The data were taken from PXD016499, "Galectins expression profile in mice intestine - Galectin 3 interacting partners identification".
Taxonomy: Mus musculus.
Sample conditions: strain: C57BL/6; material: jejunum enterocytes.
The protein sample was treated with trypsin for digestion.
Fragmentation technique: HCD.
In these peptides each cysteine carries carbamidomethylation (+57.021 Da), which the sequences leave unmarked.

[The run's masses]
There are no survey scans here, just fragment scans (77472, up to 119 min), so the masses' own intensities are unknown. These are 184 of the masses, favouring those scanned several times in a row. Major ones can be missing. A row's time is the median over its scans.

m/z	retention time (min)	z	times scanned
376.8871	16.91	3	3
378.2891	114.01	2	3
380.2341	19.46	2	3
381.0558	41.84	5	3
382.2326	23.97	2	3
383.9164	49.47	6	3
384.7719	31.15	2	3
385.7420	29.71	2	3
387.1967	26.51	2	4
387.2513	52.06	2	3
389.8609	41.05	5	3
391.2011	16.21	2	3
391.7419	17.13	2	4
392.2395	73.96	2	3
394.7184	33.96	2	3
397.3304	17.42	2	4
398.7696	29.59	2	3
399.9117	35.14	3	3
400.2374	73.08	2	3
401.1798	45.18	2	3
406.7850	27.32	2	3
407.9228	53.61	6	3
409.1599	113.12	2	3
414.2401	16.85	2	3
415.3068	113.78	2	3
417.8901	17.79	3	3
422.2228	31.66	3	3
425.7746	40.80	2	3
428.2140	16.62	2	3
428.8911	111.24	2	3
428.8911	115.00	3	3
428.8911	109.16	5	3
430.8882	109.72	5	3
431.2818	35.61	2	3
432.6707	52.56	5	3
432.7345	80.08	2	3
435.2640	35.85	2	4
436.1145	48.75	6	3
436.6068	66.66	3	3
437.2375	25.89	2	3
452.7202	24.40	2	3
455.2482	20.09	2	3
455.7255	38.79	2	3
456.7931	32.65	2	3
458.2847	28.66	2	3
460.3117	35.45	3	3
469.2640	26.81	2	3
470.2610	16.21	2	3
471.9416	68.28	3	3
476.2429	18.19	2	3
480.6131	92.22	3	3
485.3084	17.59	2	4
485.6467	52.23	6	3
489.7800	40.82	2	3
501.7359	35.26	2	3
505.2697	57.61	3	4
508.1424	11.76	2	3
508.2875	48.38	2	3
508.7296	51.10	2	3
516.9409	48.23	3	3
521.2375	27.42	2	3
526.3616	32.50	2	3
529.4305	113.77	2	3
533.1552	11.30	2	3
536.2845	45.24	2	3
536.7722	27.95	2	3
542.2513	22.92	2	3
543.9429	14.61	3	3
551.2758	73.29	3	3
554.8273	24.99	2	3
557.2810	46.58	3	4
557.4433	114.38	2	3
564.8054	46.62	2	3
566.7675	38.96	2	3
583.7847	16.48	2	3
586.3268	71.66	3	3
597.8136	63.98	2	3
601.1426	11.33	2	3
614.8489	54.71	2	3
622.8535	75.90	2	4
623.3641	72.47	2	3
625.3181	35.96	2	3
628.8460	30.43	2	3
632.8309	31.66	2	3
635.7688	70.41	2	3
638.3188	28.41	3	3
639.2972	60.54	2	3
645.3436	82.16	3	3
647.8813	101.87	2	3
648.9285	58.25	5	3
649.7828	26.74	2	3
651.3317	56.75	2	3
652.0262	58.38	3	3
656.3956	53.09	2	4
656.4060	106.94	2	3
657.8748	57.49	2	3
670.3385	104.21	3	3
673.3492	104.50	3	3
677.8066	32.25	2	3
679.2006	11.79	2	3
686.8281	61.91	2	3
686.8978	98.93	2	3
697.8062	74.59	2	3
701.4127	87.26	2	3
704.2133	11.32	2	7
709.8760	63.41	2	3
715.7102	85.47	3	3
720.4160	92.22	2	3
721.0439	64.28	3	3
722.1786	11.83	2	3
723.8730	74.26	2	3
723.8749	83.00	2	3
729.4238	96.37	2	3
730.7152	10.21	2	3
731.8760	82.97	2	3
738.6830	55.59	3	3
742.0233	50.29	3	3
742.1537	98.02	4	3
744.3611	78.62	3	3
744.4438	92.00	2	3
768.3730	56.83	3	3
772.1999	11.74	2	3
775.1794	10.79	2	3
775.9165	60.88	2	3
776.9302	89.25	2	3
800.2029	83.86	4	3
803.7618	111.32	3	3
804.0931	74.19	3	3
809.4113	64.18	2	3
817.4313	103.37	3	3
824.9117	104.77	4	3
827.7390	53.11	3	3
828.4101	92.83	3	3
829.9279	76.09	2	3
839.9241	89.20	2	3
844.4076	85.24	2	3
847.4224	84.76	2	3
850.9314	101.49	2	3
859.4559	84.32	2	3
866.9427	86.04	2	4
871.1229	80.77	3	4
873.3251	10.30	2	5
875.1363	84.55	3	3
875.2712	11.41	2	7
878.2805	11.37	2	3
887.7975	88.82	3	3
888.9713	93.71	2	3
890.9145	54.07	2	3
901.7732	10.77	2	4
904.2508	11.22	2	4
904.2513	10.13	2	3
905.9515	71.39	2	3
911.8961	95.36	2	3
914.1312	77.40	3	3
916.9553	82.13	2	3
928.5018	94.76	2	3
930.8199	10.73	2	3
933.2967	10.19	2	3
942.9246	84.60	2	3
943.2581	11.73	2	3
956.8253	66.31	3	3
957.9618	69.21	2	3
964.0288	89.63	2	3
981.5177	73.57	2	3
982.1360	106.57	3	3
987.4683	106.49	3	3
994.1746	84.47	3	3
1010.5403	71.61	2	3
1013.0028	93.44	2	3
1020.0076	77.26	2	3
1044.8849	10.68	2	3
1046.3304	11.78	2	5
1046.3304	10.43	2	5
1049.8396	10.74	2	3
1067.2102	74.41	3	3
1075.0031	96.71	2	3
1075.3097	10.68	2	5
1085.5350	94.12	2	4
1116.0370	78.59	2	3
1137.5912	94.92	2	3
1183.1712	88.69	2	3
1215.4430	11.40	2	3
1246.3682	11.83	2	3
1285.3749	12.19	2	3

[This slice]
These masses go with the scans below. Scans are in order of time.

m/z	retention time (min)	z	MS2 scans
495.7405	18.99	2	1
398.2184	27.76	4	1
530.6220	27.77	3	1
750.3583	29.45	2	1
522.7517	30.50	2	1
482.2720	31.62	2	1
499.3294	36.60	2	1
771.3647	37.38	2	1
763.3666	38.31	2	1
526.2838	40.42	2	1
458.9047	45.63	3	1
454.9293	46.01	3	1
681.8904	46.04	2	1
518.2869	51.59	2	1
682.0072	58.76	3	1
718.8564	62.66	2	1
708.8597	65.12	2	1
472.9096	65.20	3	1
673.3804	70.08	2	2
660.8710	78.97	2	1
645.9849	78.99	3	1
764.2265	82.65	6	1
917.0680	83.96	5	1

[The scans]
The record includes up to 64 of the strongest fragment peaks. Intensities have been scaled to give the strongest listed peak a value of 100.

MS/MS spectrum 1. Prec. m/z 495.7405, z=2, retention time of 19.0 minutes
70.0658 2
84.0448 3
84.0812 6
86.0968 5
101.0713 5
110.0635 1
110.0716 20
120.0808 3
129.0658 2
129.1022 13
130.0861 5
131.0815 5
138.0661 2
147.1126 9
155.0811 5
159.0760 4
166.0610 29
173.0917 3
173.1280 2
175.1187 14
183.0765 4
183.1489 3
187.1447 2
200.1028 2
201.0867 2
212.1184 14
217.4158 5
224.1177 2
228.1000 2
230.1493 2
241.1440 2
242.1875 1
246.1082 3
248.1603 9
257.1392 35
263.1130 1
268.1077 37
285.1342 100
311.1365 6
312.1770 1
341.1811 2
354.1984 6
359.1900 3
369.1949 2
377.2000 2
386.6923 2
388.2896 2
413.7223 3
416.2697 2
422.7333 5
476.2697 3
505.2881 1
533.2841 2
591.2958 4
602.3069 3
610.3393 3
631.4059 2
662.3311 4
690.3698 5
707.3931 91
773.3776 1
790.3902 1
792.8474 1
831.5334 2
Interpretation: EAQADVETK
Conf.: 0.90
Ion assignments: 129.1022 -> y1-H2O | 147.1126 -> y1 | 248.1603 -> y2 | 311.1365 -> b3-H2O | 84.0812 -> imm. K-NH3 | 101.0713 -> imm. Q | 130.0861 -> y1-NH3 | 591.2958 -> y5 | 183.0765 -> b2-H2O | 662.3311 -> y6 | 173.0917 -> a2 | 476.2697 -> y4 | 359.1900 -> y3-H2O | 84.0448 -> imm. E-H2O | 386.6923 -> y7-H2O++ | 201.0867 -> b2 | 377.2000 -> y3 | 230.1493 -> y2-H2O | 773.3776 -> y7-NH3 | 790.3902 -> y7

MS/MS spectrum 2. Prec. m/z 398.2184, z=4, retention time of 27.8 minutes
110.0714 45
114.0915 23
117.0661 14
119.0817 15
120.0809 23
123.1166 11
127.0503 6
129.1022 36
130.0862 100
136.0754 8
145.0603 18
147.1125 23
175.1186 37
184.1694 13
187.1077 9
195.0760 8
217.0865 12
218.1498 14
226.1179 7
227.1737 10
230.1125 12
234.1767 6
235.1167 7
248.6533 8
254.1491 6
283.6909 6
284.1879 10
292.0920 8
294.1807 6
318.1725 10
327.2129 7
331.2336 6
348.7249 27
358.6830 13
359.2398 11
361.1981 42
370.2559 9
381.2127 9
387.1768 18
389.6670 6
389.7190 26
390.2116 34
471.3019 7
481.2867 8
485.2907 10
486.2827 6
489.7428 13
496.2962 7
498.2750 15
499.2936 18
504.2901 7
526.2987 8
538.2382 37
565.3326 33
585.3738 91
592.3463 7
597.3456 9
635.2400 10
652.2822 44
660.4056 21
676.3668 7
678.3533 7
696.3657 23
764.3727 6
Interpretation: RLGATIDVEHSHVR
Conf.: 0.90
Ion assignments: 110.0714 -> imm. H | 175.1186 -> y1 | 499.2936 -> b5 | 498.2750 -> y4 | 489.7428 -> y8++ | 318.1725 -> y5++ | 481.2867 -> b5-H2O | 327.2129 -> b3 | 471.3019 -> a5 | 764.3727 -> y6

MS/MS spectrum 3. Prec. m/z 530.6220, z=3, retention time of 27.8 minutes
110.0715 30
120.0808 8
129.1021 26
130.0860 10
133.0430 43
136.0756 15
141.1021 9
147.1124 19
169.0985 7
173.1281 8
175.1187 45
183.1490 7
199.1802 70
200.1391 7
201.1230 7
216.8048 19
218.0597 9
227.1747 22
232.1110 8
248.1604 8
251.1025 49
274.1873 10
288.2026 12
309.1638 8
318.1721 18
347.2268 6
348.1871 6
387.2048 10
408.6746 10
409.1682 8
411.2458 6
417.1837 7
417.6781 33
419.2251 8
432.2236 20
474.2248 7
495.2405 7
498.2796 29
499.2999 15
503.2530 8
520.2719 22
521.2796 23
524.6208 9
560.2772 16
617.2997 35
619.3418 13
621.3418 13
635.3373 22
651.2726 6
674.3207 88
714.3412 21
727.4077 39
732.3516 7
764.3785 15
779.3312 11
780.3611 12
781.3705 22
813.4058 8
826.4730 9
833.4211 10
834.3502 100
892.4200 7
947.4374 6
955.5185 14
The same neutral mass as scan 2, at another charge and at about the same time. Recurring here: scan 2's b5, y1, y4, y5++ and y6.
Interpretation: RLGATIDVEHSHVR
Conf.: 0.99
Ion assignments: 175.1187 -> y1 | 727.4077 -> b7 | 110.0715 -> imm. H | 498.2796 -> y4 | 635.3373 -> y5 | 432.2236 -> y7++ | 318.1721 -> y5++ | 764.3785 -> y6 | 499.2999 -> b5 | 955.5185 -> b9 | 274.1873 -> y2 | 826.4730 -> b8 | 524.6208 -> prec-H2O+++ | 309.1638 -> y5-H2O++ | 411.2458 -> y3
Likely interfering peptide: DYCVTANSK/2 at m/z 529.23, with 147.1124 -> y1 | 348.1871 -> y3 | 419.2251 -> y4 | 520.2719 -> y5 | 619.3418 -> y6

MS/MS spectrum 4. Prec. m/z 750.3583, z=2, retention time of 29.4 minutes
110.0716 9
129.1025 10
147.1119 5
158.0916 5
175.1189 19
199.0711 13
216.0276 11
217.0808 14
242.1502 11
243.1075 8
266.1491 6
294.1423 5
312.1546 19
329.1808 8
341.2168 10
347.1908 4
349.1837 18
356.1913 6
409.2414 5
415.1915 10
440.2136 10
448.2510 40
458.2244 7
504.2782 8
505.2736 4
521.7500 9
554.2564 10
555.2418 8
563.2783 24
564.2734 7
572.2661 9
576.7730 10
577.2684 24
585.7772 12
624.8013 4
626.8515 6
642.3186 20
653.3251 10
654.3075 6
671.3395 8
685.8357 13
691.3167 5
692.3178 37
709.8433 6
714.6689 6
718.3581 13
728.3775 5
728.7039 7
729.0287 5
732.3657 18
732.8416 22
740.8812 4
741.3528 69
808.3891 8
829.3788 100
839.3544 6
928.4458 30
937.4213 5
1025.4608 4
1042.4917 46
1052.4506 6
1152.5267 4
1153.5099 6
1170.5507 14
Interpretation: ESLQNVHEDVSSR
Conf.: 0.99
Ion assignments: 829.3788 -> y7 | 741.3528 -> prec-H2O++ | 1042.4917 -> y9 | 448.2510 -> y4 | 692.3178 -> y6 | 928.4458 -> y8 | 577.2684 -> y10-NH3++ | 563.2783 -> y5 | 642.3186 -> y11++ | 312.1546 -> b3-H2O | 175.1189 -> y1 | 349.1837 -> y3 | 217.0808 -> b2 | 1170.5507 -> y10 | 685.8357 -> y12++ | 199.0711 -> b2-H2O | 585.7772 -> y10++ | 242.1502 -> LQ internal | 576.7730 -> y10-H2O++ | 415.1915 -> y7++ | 440.2136 -> b4-H2O | 653.3251 -> b6-H2O | 554.2564 -> b5-H2O | 572.2661 -> b5 | 521.7500 -> y9++ | 110.0716 -> imm. H | 555.2418 -> b5-NH3 | 671.3395 -> b6 | 329.1808 -> SLQ internal | 808.3891 -> b7 | 243.1075 -> QN internal | 458.2244 -> b4 | 1052.4506 -> b9 | 1153.5099 -> y10-NH3 | 654.3075 -> b6-NH3 | 356.1913 -> LQN internal | 158.0916 -> y1-NH3 | 1152.5267 -> y10-H2O | 1025.4608 -> y9-NH3

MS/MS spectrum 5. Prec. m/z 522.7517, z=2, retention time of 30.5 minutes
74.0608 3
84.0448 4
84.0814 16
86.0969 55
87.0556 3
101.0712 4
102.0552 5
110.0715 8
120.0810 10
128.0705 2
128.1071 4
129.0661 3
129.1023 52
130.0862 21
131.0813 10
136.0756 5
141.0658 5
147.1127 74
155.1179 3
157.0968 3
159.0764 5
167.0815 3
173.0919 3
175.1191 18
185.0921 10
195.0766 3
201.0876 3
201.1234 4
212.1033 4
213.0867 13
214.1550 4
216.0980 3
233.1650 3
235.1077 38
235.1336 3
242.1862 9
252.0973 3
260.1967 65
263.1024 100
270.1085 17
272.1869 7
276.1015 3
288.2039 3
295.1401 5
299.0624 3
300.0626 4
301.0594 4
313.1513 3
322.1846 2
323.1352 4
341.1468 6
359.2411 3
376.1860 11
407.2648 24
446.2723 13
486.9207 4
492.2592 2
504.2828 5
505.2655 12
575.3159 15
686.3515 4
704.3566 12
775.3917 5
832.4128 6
Interpretation: [Delta:H(2)C(2)]-EGGAEESAIR
Conf.: 0.80
Ion assignments: 86.0969 -> imm. L/I | 175.1191 -> y1 | 270.1085 -> b3 | 575.3159 -> y5 | 213.0867 -> b2 | 446.2723 -> y4 | 704.3566 -> y6 | 185.0921 -> a2 | 832.4128 -> y8 | 341.1468 -> b4 | 102.0552 -> imm. E | 775.3917 -> y7 | 686.3515 -> y6-H2O | 323.1352 -> b4-H2O | 84.0448 -> imm. E-H2O | 288.2039 -> y2 | 359.2411 -> y3 | 313.1513 -> a4 | 252.0973 -> b3-H2O | 195.0766 -> b2-H2O | 128.0705 -> a1

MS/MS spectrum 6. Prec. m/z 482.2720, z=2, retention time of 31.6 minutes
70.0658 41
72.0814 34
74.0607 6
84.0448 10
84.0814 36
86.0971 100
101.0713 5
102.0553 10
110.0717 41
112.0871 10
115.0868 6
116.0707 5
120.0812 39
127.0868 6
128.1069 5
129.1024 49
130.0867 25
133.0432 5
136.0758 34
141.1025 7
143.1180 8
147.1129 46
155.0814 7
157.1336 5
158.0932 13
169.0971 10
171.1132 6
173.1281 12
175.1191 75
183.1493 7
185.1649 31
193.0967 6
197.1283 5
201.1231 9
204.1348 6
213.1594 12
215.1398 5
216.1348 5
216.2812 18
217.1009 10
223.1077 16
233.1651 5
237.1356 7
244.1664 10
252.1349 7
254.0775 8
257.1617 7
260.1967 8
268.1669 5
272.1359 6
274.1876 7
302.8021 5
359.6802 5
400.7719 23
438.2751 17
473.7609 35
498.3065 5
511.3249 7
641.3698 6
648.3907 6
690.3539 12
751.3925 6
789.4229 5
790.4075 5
Interpretation: RDGTFLVR
Conf.: 0.90
Ion assignments: 86.0971 -> imm. L/I | 175.1191 -> y1 | 120.0812 -> imm. F | 473.7609 -> prec-NH3++ | 72.0814 -> imm. V | 158.0932 -> y1-NH3 | 690.3539 -> b6 | 112.0871 -> imm. R-NH3 | 274.1876 -> y2 | 257.1617 -> y2-NH3 | 74.0607 -> imm. T | 272.1359 -> b2 | 789.4229 -> b7 | 790.4075 -> y7-NH3

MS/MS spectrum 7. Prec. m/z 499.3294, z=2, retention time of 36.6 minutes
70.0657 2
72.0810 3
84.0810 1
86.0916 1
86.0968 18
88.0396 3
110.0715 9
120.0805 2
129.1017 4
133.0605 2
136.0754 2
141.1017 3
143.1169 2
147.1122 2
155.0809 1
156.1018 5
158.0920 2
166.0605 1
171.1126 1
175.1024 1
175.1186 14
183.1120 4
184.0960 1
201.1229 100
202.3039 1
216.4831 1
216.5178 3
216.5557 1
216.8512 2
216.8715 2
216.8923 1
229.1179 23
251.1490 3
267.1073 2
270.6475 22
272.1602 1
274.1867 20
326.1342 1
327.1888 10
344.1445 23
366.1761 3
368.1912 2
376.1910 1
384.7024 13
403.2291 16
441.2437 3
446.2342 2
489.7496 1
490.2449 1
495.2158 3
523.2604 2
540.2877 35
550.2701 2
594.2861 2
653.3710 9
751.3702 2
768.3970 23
Interpretation: unknown

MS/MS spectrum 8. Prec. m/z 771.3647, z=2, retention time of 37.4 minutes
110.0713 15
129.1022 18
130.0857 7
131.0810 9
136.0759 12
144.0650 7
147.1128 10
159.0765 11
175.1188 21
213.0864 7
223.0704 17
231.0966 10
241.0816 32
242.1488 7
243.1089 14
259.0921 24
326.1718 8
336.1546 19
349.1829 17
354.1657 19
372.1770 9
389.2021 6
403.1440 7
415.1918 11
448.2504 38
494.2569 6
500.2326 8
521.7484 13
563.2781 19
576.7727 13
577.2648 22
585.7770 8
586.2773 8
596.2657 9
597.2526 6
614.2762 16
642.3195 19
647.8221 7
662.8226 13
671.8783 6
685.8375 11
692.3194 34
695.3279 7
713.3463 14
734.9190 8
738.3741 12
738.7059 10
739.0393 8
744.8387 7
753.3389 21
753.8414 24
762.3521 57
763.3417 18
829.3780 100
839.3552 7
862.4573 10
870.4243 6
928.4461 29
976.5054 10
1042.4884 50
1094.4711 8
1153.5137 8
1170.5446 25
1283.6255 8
Compared with scan 4, this peptide measures about 42.01 Da heavier. Shared peaks include that scan's y7++, y8, y9, y9++, y10, y10++, y11++ and y12++. Shifted by that mass: scan 4's b2 to 259.0921, b4 to 500.2326, b5 to 614.2762, b6 to 713.3463, b9 to 1094.4711.
Interpretation: [Acetyl]-ESLQNVHEDVSSR
Conf.: 0.90
Ion assignments: 829.3780 -> y7 | 762.3521 -> prec-H2O++ | 1042.4884 -> y9 | 448.2504 -> y4 | 692.3194 -> y6 | 241.0816 -> b2-H2O | 928.4461 -> y8 | 1170.5446 -> y10 | 259.0921 -> b2 | 577.2648 -> y10-NH3++ | 175.1188 -> y1 | 642.3195 -> y11++ | 354.1657 -> b3-H2O | 563.2781 -> y5 | 349.1829 -> y3 | 614.2762 -> b5 | 110.0713 -> imm. H | 713.3463 -> b6 | 243.1089 -> QN internal | 521.7484 -> y9++ | 576.7727 -> y10-H2O++ | 685.8375 -> y12++ | 415.1918 -> y7++ | 231.0966 -> a2 | 372.1770 -> b3 | 596.2657 -> b5-H2O | 500.2326 -> b4 | 1153.5137 -> y10-NH3 | 1094.4711 -> b9 | 586.2773 -> a5 | 585.7770 -> y10++ | 1283.6255 -> y11 | 242.1488 -> LQ internal | 144.0650 -> a1 | 695.3279 -> b6-H2O | 597.2526 -> b5-NH3

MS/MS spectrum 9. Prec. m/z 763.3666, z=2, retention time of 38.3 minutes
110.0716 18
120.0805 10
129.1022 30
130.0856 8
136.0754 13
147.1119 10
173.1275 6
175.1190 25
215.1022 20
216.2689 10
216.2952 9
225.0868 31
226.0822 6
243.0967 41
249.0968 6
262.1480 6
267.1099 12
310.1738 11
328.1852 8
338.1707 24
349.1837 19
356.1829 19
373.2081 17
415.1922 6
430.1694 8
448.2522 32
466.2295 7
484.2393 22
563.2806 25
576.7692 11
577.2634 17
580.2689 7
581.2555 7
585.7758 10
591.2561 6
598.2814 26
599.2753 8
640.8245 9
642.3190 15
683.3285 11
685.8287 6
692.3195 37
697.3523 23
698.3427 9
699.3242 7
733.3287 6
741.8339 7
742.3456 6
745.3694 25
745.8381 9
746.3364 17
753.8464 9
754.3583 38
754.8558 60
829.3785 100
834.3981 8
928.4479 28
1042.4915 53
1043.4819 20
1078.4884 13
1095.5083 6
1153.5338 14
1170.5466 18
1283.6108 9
Compared with scan 4, this peptide measures about 26.02 Da heavier. Shared peaks include that scan's y7, y7++, y8, y9, y10, y10++, y11++ and y12++. Moved by the same mass: that scan's b2 to 243.0967, b4 to 484.2393, b5 to 598.2814, b6 to 697.3523, b7 to 834.3981.
Interpretation: [Delta:H(2)C(2)]-ESLQNVHEDVSSR
Conf.: 0.90
Ion assignments: 829.3785 -> y7 | 754.8558 -> prec-NH3++ | 1042.4915 -> y9 | 243.0967 -> b2 | 754.3583 -> prec-H2O++ | 692.3195 -> y6 | 448.2522 -> y4 | 225.0868 -> b2-H2O | 928.4479 -> y8 | 598.2814 -> b5 | 563.2806 -> y5 | 175.1190 -> y1 | 338.1707 -> b3-H2O | 697.3523 -> b6 | 484.2393 -> b4 | 215.1022 -> a2 | 349.1837 -> y3 | 356.1829 -> b3 | 110.0716 -> imm. H | 1170.5466 -> y10 | 577.2634 -> y10-NH3++ | 642.3190 -> y11++ | 1153.5338 -> y10-NH3 | 1078.4884 -> b9 | 267.1099 -> HE internal | 576.7692 -> y10-H2O++ | 585.7758 -> y10++ | 834.3981 -> b7 | 328.1852 -> a3 | 581.2555 -> b5-NH3 | 580.2689 -> b5-H2O | 466.2295 -> b4-H2O | 685.8287 -> y12++ | 262.1480 -> y2 | 415.1922 -> y7++ | 249.0968 -> HE-H2O internal

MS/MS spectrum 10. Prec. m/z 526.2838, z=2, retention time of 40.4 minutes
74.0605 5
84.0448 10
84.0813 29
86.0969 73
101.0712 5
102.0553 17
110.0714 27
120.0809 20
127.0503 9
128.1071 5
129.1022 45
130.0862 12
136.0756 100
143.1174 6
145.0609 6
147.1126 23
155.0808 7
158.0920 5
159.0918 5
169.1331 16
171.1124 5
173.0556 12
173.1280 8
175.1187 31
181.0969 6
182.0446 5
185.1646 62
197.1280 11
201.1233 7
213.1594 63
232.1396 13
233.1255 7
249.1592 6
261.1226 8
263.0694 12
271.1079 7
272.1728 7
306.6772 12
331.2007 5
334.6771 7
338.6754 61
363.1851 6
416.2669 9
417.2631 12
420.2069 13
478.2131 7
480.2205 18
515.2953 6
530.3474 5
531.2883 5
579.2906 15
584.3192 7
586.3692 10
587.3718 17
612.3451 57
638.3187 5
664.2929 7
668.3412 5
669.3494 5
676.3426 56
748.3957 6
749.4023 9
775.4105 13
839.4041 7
Interpretation: VLYPVASM[Oxidation]R
Conf.: 0.99
Ion assignments: 136.0756 -> imm. Y | 86.0969 -> imm. L/I | 213.1594 -> b2 | 185.1646 -> a2 | 338.6754 -> y6++ | 612.3451 -> y6-CH4SO | 676.3426 -> y6 | 175.1187 -> y1 | 480.2205 -> y4 | 169.1331 -> PV-CO internal | 579.2906 -> y5 | 420.2069 -> y7++ | 775.4105 -> y7-CH4SO | 306.6772 -> y6-CH4SO++ | 197.1280 -> PV internal | 261.1226 -> YP internal | 839.4041 -> y7 | 143.1174 -> VA-CO internal | 515.2953 -> y5-CH4SO | 171.1124 -> VA internal | 158.0920 -> y1-NH3

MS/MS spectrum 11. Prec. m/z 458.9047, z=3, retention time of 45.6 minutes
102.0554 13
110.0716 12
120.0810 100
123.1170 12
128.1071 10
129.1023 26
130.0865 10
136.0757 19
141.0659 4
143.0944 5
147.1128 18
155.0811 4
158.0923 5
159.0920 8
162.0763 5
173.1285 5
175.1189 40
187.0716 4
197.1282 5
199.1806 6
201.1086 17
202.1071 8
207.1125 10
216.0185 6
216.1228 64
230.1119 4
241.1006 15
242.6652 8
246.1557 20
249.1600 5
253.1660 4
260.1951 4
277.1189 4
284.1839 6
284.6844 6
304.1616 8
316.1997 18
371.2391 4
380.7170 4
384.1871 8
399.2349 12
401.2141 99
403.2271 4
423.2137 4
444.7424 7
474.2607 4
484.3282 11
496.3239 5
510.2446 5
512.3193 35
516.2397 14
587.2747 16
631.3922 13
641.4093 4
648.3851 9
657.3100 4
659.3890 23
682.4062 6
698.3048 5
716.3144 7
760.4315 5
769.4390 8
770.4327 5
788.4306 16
Interpretation: LRELFEADPER
Conf.: 0.99
Ion assignments: 120.0810 -> imm. F | 401.2141 -> y3 | 175.1189 -> y1 | 512.3193 -> b4 | 659.3890 -> b5 | 201.1086 -> y3++ | 587.2747 -> y5 | 788.4306 -> b6 | 516.2397 -> y4 | 102.0554 -> imm. E | 631.3922 -> a5 | 399.2349 -> b3 | 384.1871 -> y3-NH3 | 304.1616 -> y2 | 716.3144 -> y6 | 698.3048 -> y6-H2O | 760.4315 -> a6 | 158.0923 -> y1-NH3 | 187.0716 -> AD internal | 277.1189 -> FE internal | 253.1660 -> b2-NH3 | 371.2391 -> a3

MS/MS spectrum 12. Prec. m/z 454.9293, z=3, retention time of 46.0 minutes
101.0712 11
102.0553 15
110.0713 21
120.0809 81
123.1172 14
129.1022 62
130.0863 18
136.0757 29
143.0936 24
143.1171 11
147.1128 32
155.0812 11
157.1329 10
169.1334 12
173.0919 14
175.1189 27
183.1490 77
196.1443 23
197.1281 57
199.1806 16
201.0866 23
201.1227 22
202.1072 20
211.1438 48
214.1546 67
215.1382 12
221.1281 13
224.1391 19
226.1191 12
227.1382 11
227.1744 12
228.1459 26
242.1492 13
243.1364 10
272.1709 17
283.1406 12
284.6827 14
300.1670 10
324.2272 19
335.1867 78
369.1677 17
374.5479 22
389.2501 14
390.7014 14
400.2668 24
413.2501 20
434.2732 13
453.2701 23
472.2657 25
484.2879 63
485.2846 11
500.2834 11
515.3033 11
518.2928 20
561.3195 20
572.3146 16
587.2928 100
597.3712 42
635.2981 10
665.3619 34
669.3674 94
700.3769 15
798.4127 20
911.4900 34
Interpretation: QLPILEPGDKPR
Conf.: 0.99
Ion assignments: 669.3674 -> y6 | 335.1867 -> y6++ | 214.1546 -> a2 | 911.4900 -> y8 | 175.1189 -> y1 | 400.2668 -> y3 | 453.2701 -> PILE internal | 374.5479 -> y10+++ | 798.4127 -> y7 | 561.3195 -> y10++ | 224.1391 -> b2-H2O | 324.2272 -> LPI internal | 272.1709 -> y2 | 572.3146 -> y5 | 102.0553 -> imm. E | 390.7014 -> y7-H2O++ | 242.1492 -> b2 | 434.2732 -> b4-H2O | 101.0712 -> a1
Likely interfering peptide: RAPFDLFENKK/3 at m/z 455.58, with 147.1128 -> y1 | 228.1459 -> b2 | 389.2501 -> y3 | 472.2657 -> b4 | 518.2928 -> y4 | 587.2928 -> b5 | 665.3619 -> y5 | 700.3769 -> b6

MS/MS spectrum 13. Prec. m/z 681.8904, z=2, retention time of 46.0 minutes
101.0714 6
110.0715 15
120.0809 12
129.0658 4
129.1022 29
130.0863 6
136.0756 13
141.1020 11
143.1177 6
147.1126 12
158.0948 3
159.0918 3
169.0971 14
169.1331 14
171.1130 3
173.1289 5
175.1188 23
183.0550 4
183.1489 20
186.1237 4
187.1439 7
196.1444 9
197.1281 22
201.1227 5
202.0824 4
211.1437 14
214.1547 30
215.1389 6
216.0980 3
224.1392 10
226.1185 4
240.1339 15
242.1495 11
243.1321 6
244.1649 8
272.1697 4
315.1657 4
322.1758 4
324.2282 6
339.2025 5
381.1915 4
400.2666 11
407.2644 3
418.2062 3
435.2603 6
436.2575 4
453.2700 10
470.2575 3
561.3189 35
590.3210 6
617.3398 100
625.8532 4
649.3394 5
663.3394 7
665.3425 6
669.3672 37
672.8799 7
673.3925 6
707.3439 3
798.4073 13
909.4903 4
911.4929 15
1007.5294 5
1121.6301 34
Same neutral mass as scan 12, at another charge and at about the same time. Shared peaks include that scan's b2, y1, y2, y3, y6, y7, y8 and y10++.
Interpretation: QLPILEPGDKPR
Conf.: 0.99
Ion assignments: 669.3672 -> y6 | 561.3189 -> y10++ | 1121.6301 -> y10 | 214.1547 -> a2 | 175.1188 -> y1 | 911.4929 -> y8 | 798.4073 -> y7 | 242.1495 -> b2 | 400.2666 -> y3 | 453.2700 -> PILE internal | 224.1392 -> b2-H2O | 672.8799 -> prec-H2O++ | 101.0714 -> a1 | 324.2282 -> LPI internal | 435.2603 -> b4-NH3 | 339.2025 -> b3 | 272.1697 -> y2 | 322.1758 -> b3-NH3 | 158.0948 -> y1-NH3

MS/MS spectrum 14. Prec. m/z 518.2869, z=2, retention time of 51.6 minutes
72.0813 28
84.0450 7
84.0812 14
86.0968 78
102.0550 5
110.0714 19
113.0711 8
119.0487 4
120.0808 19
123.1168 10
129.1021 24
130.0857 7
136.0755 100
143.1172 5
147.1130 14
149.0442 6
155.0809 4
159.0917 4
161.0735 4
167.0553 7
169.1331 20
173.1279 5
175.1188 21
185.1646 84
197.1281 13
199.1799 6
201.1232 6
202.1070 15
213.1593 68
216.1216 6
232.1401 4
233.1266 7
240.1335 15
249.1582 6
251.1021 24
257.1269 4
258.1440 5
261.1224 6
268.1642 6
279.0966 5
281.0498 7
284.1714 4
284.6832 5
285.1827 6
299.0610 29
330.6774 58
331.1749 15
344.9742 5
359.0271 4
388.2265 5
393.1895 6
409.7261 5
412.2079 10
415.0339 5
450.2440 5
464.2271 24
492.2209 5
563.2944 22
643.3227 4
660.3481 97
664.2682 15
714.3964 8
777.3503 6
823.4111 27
Compared with scan 10, this peptide measures about 15.99 Da lighter. Shared peaks include that scan's b2 and y1. Shifted by that mass, divided by the ion's charge: scan 10's y4 to 464.2271, y5 to 563.2944, y6 to 660.3481, y6++ to 330.6774, y7 to 823.4111.
Interpretation: VLYPVASMR
Conf.: 0.99
Ion assignments: 136.0755 -> imm. Y | 660.3481 -> y6 | 185.1646 -> a2 | 86.0968 -> imm. L/I | 213.1593 -> b2 | 330.6774 -> y6++ | 72.0813 -> imm. V | 823.4111 -> y7 | 464.2271 -> y4 | 563.2944 -> y5 | 175.1188 -> y1 | 169.1331 -> PV-CO internal | 240.1335 -> VAS-H2O internal | 197.1281 -> PV internal | 412.2079 -> y7++ | 233.1266 -> YP-CO internal | 268.1642 -> PVA internal | 393.1895 -> y3 | 261.1224 -> YP internal | 258.1440 -> VAS internal | 643.3227 -> y6-NH3

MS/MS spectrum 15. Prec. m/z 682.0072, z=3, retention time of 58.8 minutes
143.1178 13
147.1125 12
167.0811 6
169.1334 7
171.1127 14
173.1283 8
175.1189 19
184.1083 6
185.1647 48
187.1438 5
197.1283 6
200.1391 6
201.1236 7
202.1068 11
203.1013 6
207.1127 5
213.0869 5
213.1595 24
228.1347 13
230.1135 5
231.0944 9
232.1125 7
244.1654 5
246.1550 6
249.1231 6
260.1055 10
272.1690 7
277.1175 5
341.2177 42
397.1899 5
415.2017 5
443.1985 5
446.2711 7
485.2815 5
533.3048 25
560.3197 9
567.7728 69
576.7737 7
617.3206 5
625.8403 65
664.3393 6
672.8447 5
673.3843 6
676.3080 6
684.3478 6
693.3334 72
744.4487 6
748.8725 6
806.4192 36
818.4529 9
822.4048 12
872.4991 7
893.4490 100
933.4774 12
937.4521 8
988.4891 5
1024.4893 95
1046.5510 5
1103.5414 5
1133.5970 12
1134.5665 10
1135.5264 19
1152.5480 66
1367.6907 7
Interpretation: VATEFESFSLDSTFHAKK
Conf.: 0.90
Ion assignments: 171.1127 -> b2 | 143.1178 -> a2 | 822.4048 -> y14++ | 933.4774 -> y8 | 1133.5970 -> y10 | 147.1125 -> y1 | 818.4529 -> y7 | 937.4521 -> y16++ | 1367.6907 -> y12 | 684.3478 -> y12++ | 748.8725 -> y13++ | 1046.5510 -> y9 | 244.1654 -> a3
Likely interfering peptide: LVQMSICSSLAR/2 at m/z 682.85, with 175.1189 -> y1 | 213.1595 -> b2 | 246.1550 -> y2 | 341.2177 -> b3 | 446.2711 -> y4 | 533.3048 -> y5 | 693.3334 -> y6 | 806.4192 -> y7 | 893.4490 -> y8 | 1024.4893 -> y9 | 1152.5480 -> y10

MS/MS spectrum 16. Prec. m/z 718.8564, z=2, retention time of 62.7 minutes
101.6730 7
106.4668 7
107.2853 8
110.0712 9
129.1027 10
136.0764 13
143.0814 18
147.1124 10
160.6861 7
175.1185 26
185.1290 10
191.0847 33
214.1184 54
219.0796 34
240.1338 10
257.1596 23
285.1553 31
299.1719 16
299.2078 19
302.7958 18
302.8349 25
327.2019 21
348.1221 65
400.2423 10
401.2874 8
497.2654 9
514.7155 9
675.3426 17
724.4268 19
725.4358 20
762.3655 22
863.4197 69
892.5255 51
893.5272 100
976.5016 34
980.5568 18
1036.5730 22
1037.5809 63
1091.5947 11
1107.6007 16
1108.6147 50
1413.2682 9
Interpretation: SMELLTSSLNEGR
Conf.: 0.99
Ion assignments: 863.4197 -> y8 | 348.1221 -> b3 | 976.5016 -> y9 | 219.0796 -> b2 | 191.0847 -> a2 | 175.1185 -> y1 | 762.3655 -> b7 | 675.3426 -> b6
Likely interfering peptide: GGVIAGSPAPPELIR/2 at m/z 717.41, with 214.1184 -> b3 | 327.2019 -> b4 | 401.2874 -> y3 | 892.5255 -> y8 | 1036.5730 -> y10

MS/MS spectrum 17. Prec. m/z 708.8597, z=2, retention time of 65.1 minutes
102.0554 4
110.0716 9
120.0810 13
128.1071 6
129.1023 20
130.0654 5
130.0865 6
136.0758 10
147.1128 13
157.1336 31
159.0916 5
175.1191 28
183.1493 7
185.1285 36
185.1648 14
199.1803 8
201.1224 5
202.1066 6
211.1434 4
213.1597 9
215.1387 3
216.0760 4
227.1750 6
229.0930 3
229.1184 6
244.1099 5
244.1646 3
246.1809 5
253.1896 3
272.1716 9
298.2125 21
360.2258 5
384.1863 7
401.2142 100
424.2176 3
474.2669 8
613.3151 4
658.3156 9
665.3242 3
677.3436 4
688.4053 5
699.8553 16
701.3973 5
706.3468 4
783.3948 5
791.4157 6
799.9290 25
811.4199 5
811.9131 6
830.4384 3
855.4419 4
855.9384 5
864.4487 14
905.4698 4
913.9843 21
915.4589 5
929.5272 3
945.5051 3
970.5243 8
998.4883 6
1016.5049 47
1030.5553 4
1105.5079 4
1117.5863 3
Compared with scan 11, this peptide measures about 42.01 Da heavier. The peaks in common include that scan's y1 and y3. Shifted by that mass: that scan's b5 to 701.3973, b6 to 830.4384.
Interpretation: [Acetyl]-LRELFEADPER
Conf.: 0.70
Ion assignments: 401.2142 -> y3 | 1016.5049 -> b8 | 175.1191 -> y1 | 699.8553 -> prec-H2O++ | 120.0810 -> imm. F | 384.1863 -> y3-NH3 | 128.1071 -> a1 | 998.4883 -> b8-H2O | 701.3973 -> b5 | 102.0554 -> imm. E | 1105.5079 -> y9 | 424.2176 -> b3-NH3 | 830.4384 -> b6

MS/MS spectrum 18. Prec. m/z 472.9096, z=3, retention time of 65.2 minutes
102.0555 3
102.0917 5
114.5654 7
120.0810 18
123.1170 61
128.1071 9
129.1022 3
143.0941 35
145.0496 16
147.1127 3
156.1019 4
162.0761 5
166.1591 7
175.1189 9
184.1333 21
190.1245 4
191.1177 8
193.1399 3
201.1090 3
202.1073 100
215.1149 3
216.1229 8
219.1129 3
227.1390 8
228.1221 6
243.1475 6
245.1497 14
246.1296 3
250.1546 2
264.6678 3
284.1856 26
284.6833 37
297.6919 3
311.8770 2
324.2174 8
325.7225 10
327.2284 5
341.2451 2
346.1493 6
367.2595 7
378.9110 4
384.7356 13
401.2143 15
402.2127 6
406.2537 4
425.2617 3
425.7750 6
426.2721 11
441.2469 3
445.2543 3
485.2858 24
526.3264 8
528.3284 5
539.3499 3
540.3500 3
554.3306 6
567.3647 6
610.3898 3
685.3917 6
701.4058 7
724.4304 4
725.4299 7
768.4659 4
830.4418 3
Interpretation: unknown

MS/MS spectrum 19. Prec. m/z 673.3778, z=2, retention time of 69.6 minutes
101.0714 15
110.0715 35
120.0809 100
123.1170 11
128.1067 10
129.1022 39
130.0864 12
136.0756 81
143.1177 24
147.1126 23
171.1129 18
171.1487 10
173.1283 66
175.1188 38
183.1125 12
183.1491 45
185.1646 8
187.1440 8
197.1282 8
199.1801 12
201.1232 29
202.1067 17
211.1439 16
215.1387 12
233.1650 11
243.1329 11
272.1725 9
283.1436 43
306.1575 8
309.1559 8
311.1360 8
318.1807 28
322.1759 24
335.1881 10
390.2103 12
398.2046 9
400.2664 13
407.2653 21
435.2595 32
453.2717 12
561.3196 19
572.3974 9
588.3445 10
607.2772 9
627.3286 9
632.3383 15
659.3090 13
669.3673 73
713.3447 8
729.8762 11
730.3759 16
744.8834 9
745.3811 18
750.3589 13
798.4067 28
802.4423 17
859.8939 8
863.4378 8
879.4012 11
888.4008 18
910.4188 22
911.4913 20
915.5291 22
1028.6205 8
Relative to scan 12, this peptide measures about 17.03 Da lighter. Recurring here: that scan's y1, y2, y3, y6, y6++, y7, y8 and y10++.
Interpretation: [Gln->pyro-Glu]-QLPILEPGDKPR
Conf.: 0.99
Ion assignments: 669.3673 -> y6 | 175.1188 -> y1 | 435.2595 -> b4 | 798.4067 -> y7 | 322.1759 -> b3 | 407.2653 -> a4 | 911.4913 -> y8 | 561.3196 -> y10++ | 101.0714 -> imm. Q | 400.2664 -> y3 | 453.2717 -> PILE internal | 335.1881 -> y6++ | 398.2046 -> PGDK internal | 272.1725 -> y2 | 197.1282 -> a2

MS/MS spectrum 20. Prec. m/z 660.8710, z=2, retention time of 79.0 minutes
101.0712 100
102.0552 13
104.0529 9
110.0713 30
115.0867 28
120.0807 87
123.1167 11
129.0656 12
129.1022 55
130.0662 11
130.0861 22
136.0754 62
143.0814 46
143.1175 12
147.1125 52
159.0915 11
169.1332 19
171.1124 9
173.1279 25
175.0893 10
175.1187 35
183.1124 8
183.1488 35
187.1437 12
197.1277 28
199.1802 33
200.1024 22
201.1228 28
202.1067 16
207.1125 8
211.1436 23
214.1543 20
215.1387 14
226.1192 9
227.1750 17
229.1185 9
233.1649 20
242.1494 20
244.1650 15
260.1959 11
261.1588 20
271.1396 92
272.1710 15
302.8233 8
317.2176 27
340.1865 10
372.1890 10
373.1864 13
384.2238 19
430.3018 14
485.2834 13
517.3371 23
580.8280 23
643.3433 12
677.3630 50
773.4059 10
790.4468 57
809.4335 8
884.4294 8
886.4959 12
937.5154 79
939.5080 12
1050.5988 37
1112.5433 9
Interpretation: AAQLFLCSLGLK
Conf.: 0.99
Ion assignments: 101.0712 -> imm. Q | 271.1396 -> b3 | 120.0807 -> imm. F | 937.5154 -> y8 | 790.4468 -> y7 | 129.1022 -> y1-H2O | 147.1125 -> y1 | 677.3630 -> y6 | 143.0814 -> b2 | 1050.5988 -> y9 | 201.1228 -> SL internal | 115.0867 -> a2 | 317.2176 -> y3 | 173.1279 -> SL-CO internal | 517.3371 -> y5 | 580.8280 -> y10-H2O++ | 200.1024 -> AQ internal | 130.0861 -> y1-NH3 | 261.1588 -> LF internal | 242.1494 -> QL internal | 214.1543 -> QL-CO internal | 233.1649 -> LF-CO internal | 384.2238 -> b4 | 430.3018 -> y4 | 143.1175 -> LG-CO internal | 260.1959 -> y2 | 171.1124 -> LG internal | 183.1124 -> SL-H2O internal

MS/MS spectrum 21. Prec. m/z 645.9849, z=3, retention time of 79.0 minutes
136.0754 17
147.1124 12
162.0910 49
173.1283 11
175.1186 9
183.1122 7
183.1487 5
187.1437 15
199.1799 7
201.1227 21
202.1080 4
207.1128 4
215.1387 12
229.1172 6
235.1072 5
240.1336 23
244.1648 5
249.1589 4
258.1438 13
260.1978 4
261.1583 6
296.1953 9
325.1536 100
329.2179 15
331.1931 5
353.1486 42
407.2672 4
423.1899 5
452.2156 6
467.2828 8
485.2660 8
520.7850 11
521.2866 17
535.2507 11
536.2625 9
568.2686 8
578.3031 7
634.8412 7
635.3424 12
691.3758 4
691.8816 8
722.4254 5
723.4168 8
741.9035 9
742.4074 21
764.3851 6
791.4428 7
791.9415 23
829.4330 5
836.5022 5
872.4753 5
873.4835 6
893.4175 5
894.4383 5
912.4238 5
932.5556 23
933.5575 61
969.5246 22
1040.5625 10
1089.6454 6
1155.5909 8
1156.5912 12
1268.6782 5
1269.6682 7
Interpretation: SHTLEFQSLEDLIM[Oxidation]EK
Conf.: 0.90
Ion assignments: 258.1438 -> y2-H2O | 147.1124 -> y1 | 568.2686 -> b5 | 764.3851 -> y6 | 912.4238 -> b8-H2O | 893.4175 -> y7 | 829.4330 -> y7-CH4SO | 423.1899 -> y3

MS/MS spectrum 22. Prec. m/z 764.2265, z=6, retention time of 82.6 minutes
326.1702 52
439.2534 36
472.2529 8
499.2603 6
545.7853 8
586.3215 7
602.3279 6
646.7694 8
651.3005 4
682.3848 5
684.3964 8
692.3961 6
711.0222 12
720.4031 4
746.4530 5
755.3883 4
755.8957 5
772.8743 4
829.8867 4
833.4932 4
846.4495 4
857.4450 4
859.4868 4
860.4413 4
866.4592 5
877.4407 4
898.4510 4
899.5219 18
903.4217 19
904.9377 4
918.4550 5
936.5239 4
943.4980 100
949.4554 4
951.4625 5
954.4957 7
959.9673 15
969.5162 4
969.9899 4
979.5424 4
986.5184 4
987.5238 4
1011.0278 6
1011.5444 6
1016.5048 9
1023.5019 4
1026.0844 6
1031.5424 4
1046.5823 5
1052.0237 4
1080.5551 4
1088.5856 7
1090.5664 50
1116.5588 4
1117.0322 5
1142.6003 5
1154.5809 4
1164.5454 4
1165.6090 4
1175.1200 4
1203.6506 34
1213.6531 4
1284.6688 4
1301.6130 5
Interpretation: SIVDYKPSLDLLEQQHQLIQEALIFDNKHTNYTMEHIR
Conf.: 0.60
Ion assignments: 903.4217 -> y14++ | 959.9673 -> y15++ | 1016.5048 -> y16++ | 1301.6130 -> y10 | 1052.0237 -> y17++ | 1164.5454 -> y9 | 987.5238 -> b9-NH3 M+1 | 1175.1200 -> b20++ | 986.5184 -> b9-NH3 | 949.4554 -> y7 | 651.3005 -> y10++ | 1213.6531 -> b11-H2O | 829.8867 -> y13++

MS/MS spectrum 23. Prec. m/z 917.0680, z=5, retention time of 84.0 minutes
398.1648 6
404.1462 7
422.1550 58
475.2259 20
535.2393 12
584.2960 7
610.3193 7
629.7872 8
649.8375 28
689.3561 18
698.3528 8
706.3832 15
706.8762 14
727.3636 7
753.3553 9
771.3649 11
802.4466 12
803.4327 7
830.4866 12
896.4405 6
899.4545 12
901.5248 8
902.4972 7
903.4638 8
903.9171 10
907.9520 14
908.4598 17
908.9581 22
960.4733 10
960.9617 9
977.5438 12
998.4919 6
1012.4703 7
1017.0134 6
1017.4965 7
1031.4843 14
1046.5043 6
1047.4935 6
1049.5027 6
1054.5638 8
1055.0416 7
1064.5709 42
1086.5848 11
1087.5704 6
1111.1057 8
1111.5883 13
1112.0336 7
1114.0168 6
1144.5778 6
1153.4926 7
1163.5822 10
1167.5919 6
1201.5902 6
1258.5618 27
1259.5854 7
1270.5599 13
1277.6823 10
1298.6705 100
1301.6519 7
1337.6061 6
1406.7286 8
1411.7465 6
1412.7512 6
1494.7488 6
Interpretation: SIVDYKPSLDLLEQQHQLIQEALIFDN[Deamidated]KHTNYTMEHIR
Conf.: 0.30
Runners-up: SIVDYKPSLDLLEQQHQLIQEALIFDNKHTN[Deamidated]YTMEHIR (0.25)
Ion assignments for the first candidate: 475.2259 -> y7++ | 689.3561 -> b6-NH3 | 706.3832 -> b6 | 903.9171 -> y14++ | 960.4733 -> y15++ | 1111.1057 -> b19++ | 1054.5638 -> b18++ | 803.4327 -> b7 | 1017.0134 -> y16++

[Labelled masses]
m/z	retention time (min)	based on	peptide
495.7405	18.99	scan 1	EAQADVETK
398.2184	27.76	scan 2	RLGATIDVEHSHVR
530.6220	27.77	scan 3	RLGATIDVEHSHVR
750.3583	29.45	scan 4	ESLQNVHEDVSSR
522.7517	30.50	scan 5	[Delta:H(2)C(2)]-EGGAEESAIR (uncertain)
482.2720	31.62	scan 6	RDGTFLVR
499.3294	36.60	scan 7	unknown
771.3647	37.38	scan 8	[Acetyl]-ESLQNVHEDVSSR
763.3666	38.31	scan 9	[Delta:H(2)C(2)]-ESLQNVHEDVSSR
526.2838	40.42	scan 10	VLYPVASM[Oxidation]R
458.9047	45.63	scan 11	LRELFEADPER
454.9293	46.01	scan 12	QLPILEPGDKPR
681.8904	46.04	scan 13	QLPILEPGDKPR
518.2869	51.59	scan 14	VLYPVASMR
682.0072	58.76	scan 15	VATEFESFSLDSTFHAKK
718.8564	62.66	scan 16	SMELLTSSLNEGR
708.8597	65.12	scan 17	[Acetyl]-LRELFEADPER (uncertain)
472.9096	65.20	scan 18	unknown
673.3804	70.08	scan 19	[Gln->pyro-Glu]-QLPILEPGDKPR
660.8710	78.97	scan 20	AAQLFLCSLGLK
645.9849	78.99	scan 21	SHTLEFQSLEDLIM[Oxidation]EK
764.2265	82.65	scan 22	SIVDYKPSLDLLEQQHQLIQEALIFDNKHTNYTMEHIR (uncertain)
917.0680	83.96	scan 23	SIVDYKPSLDLLEQQHQLIQEALIFDN[Deamidated]KHTNYTMEHIR (only a guess)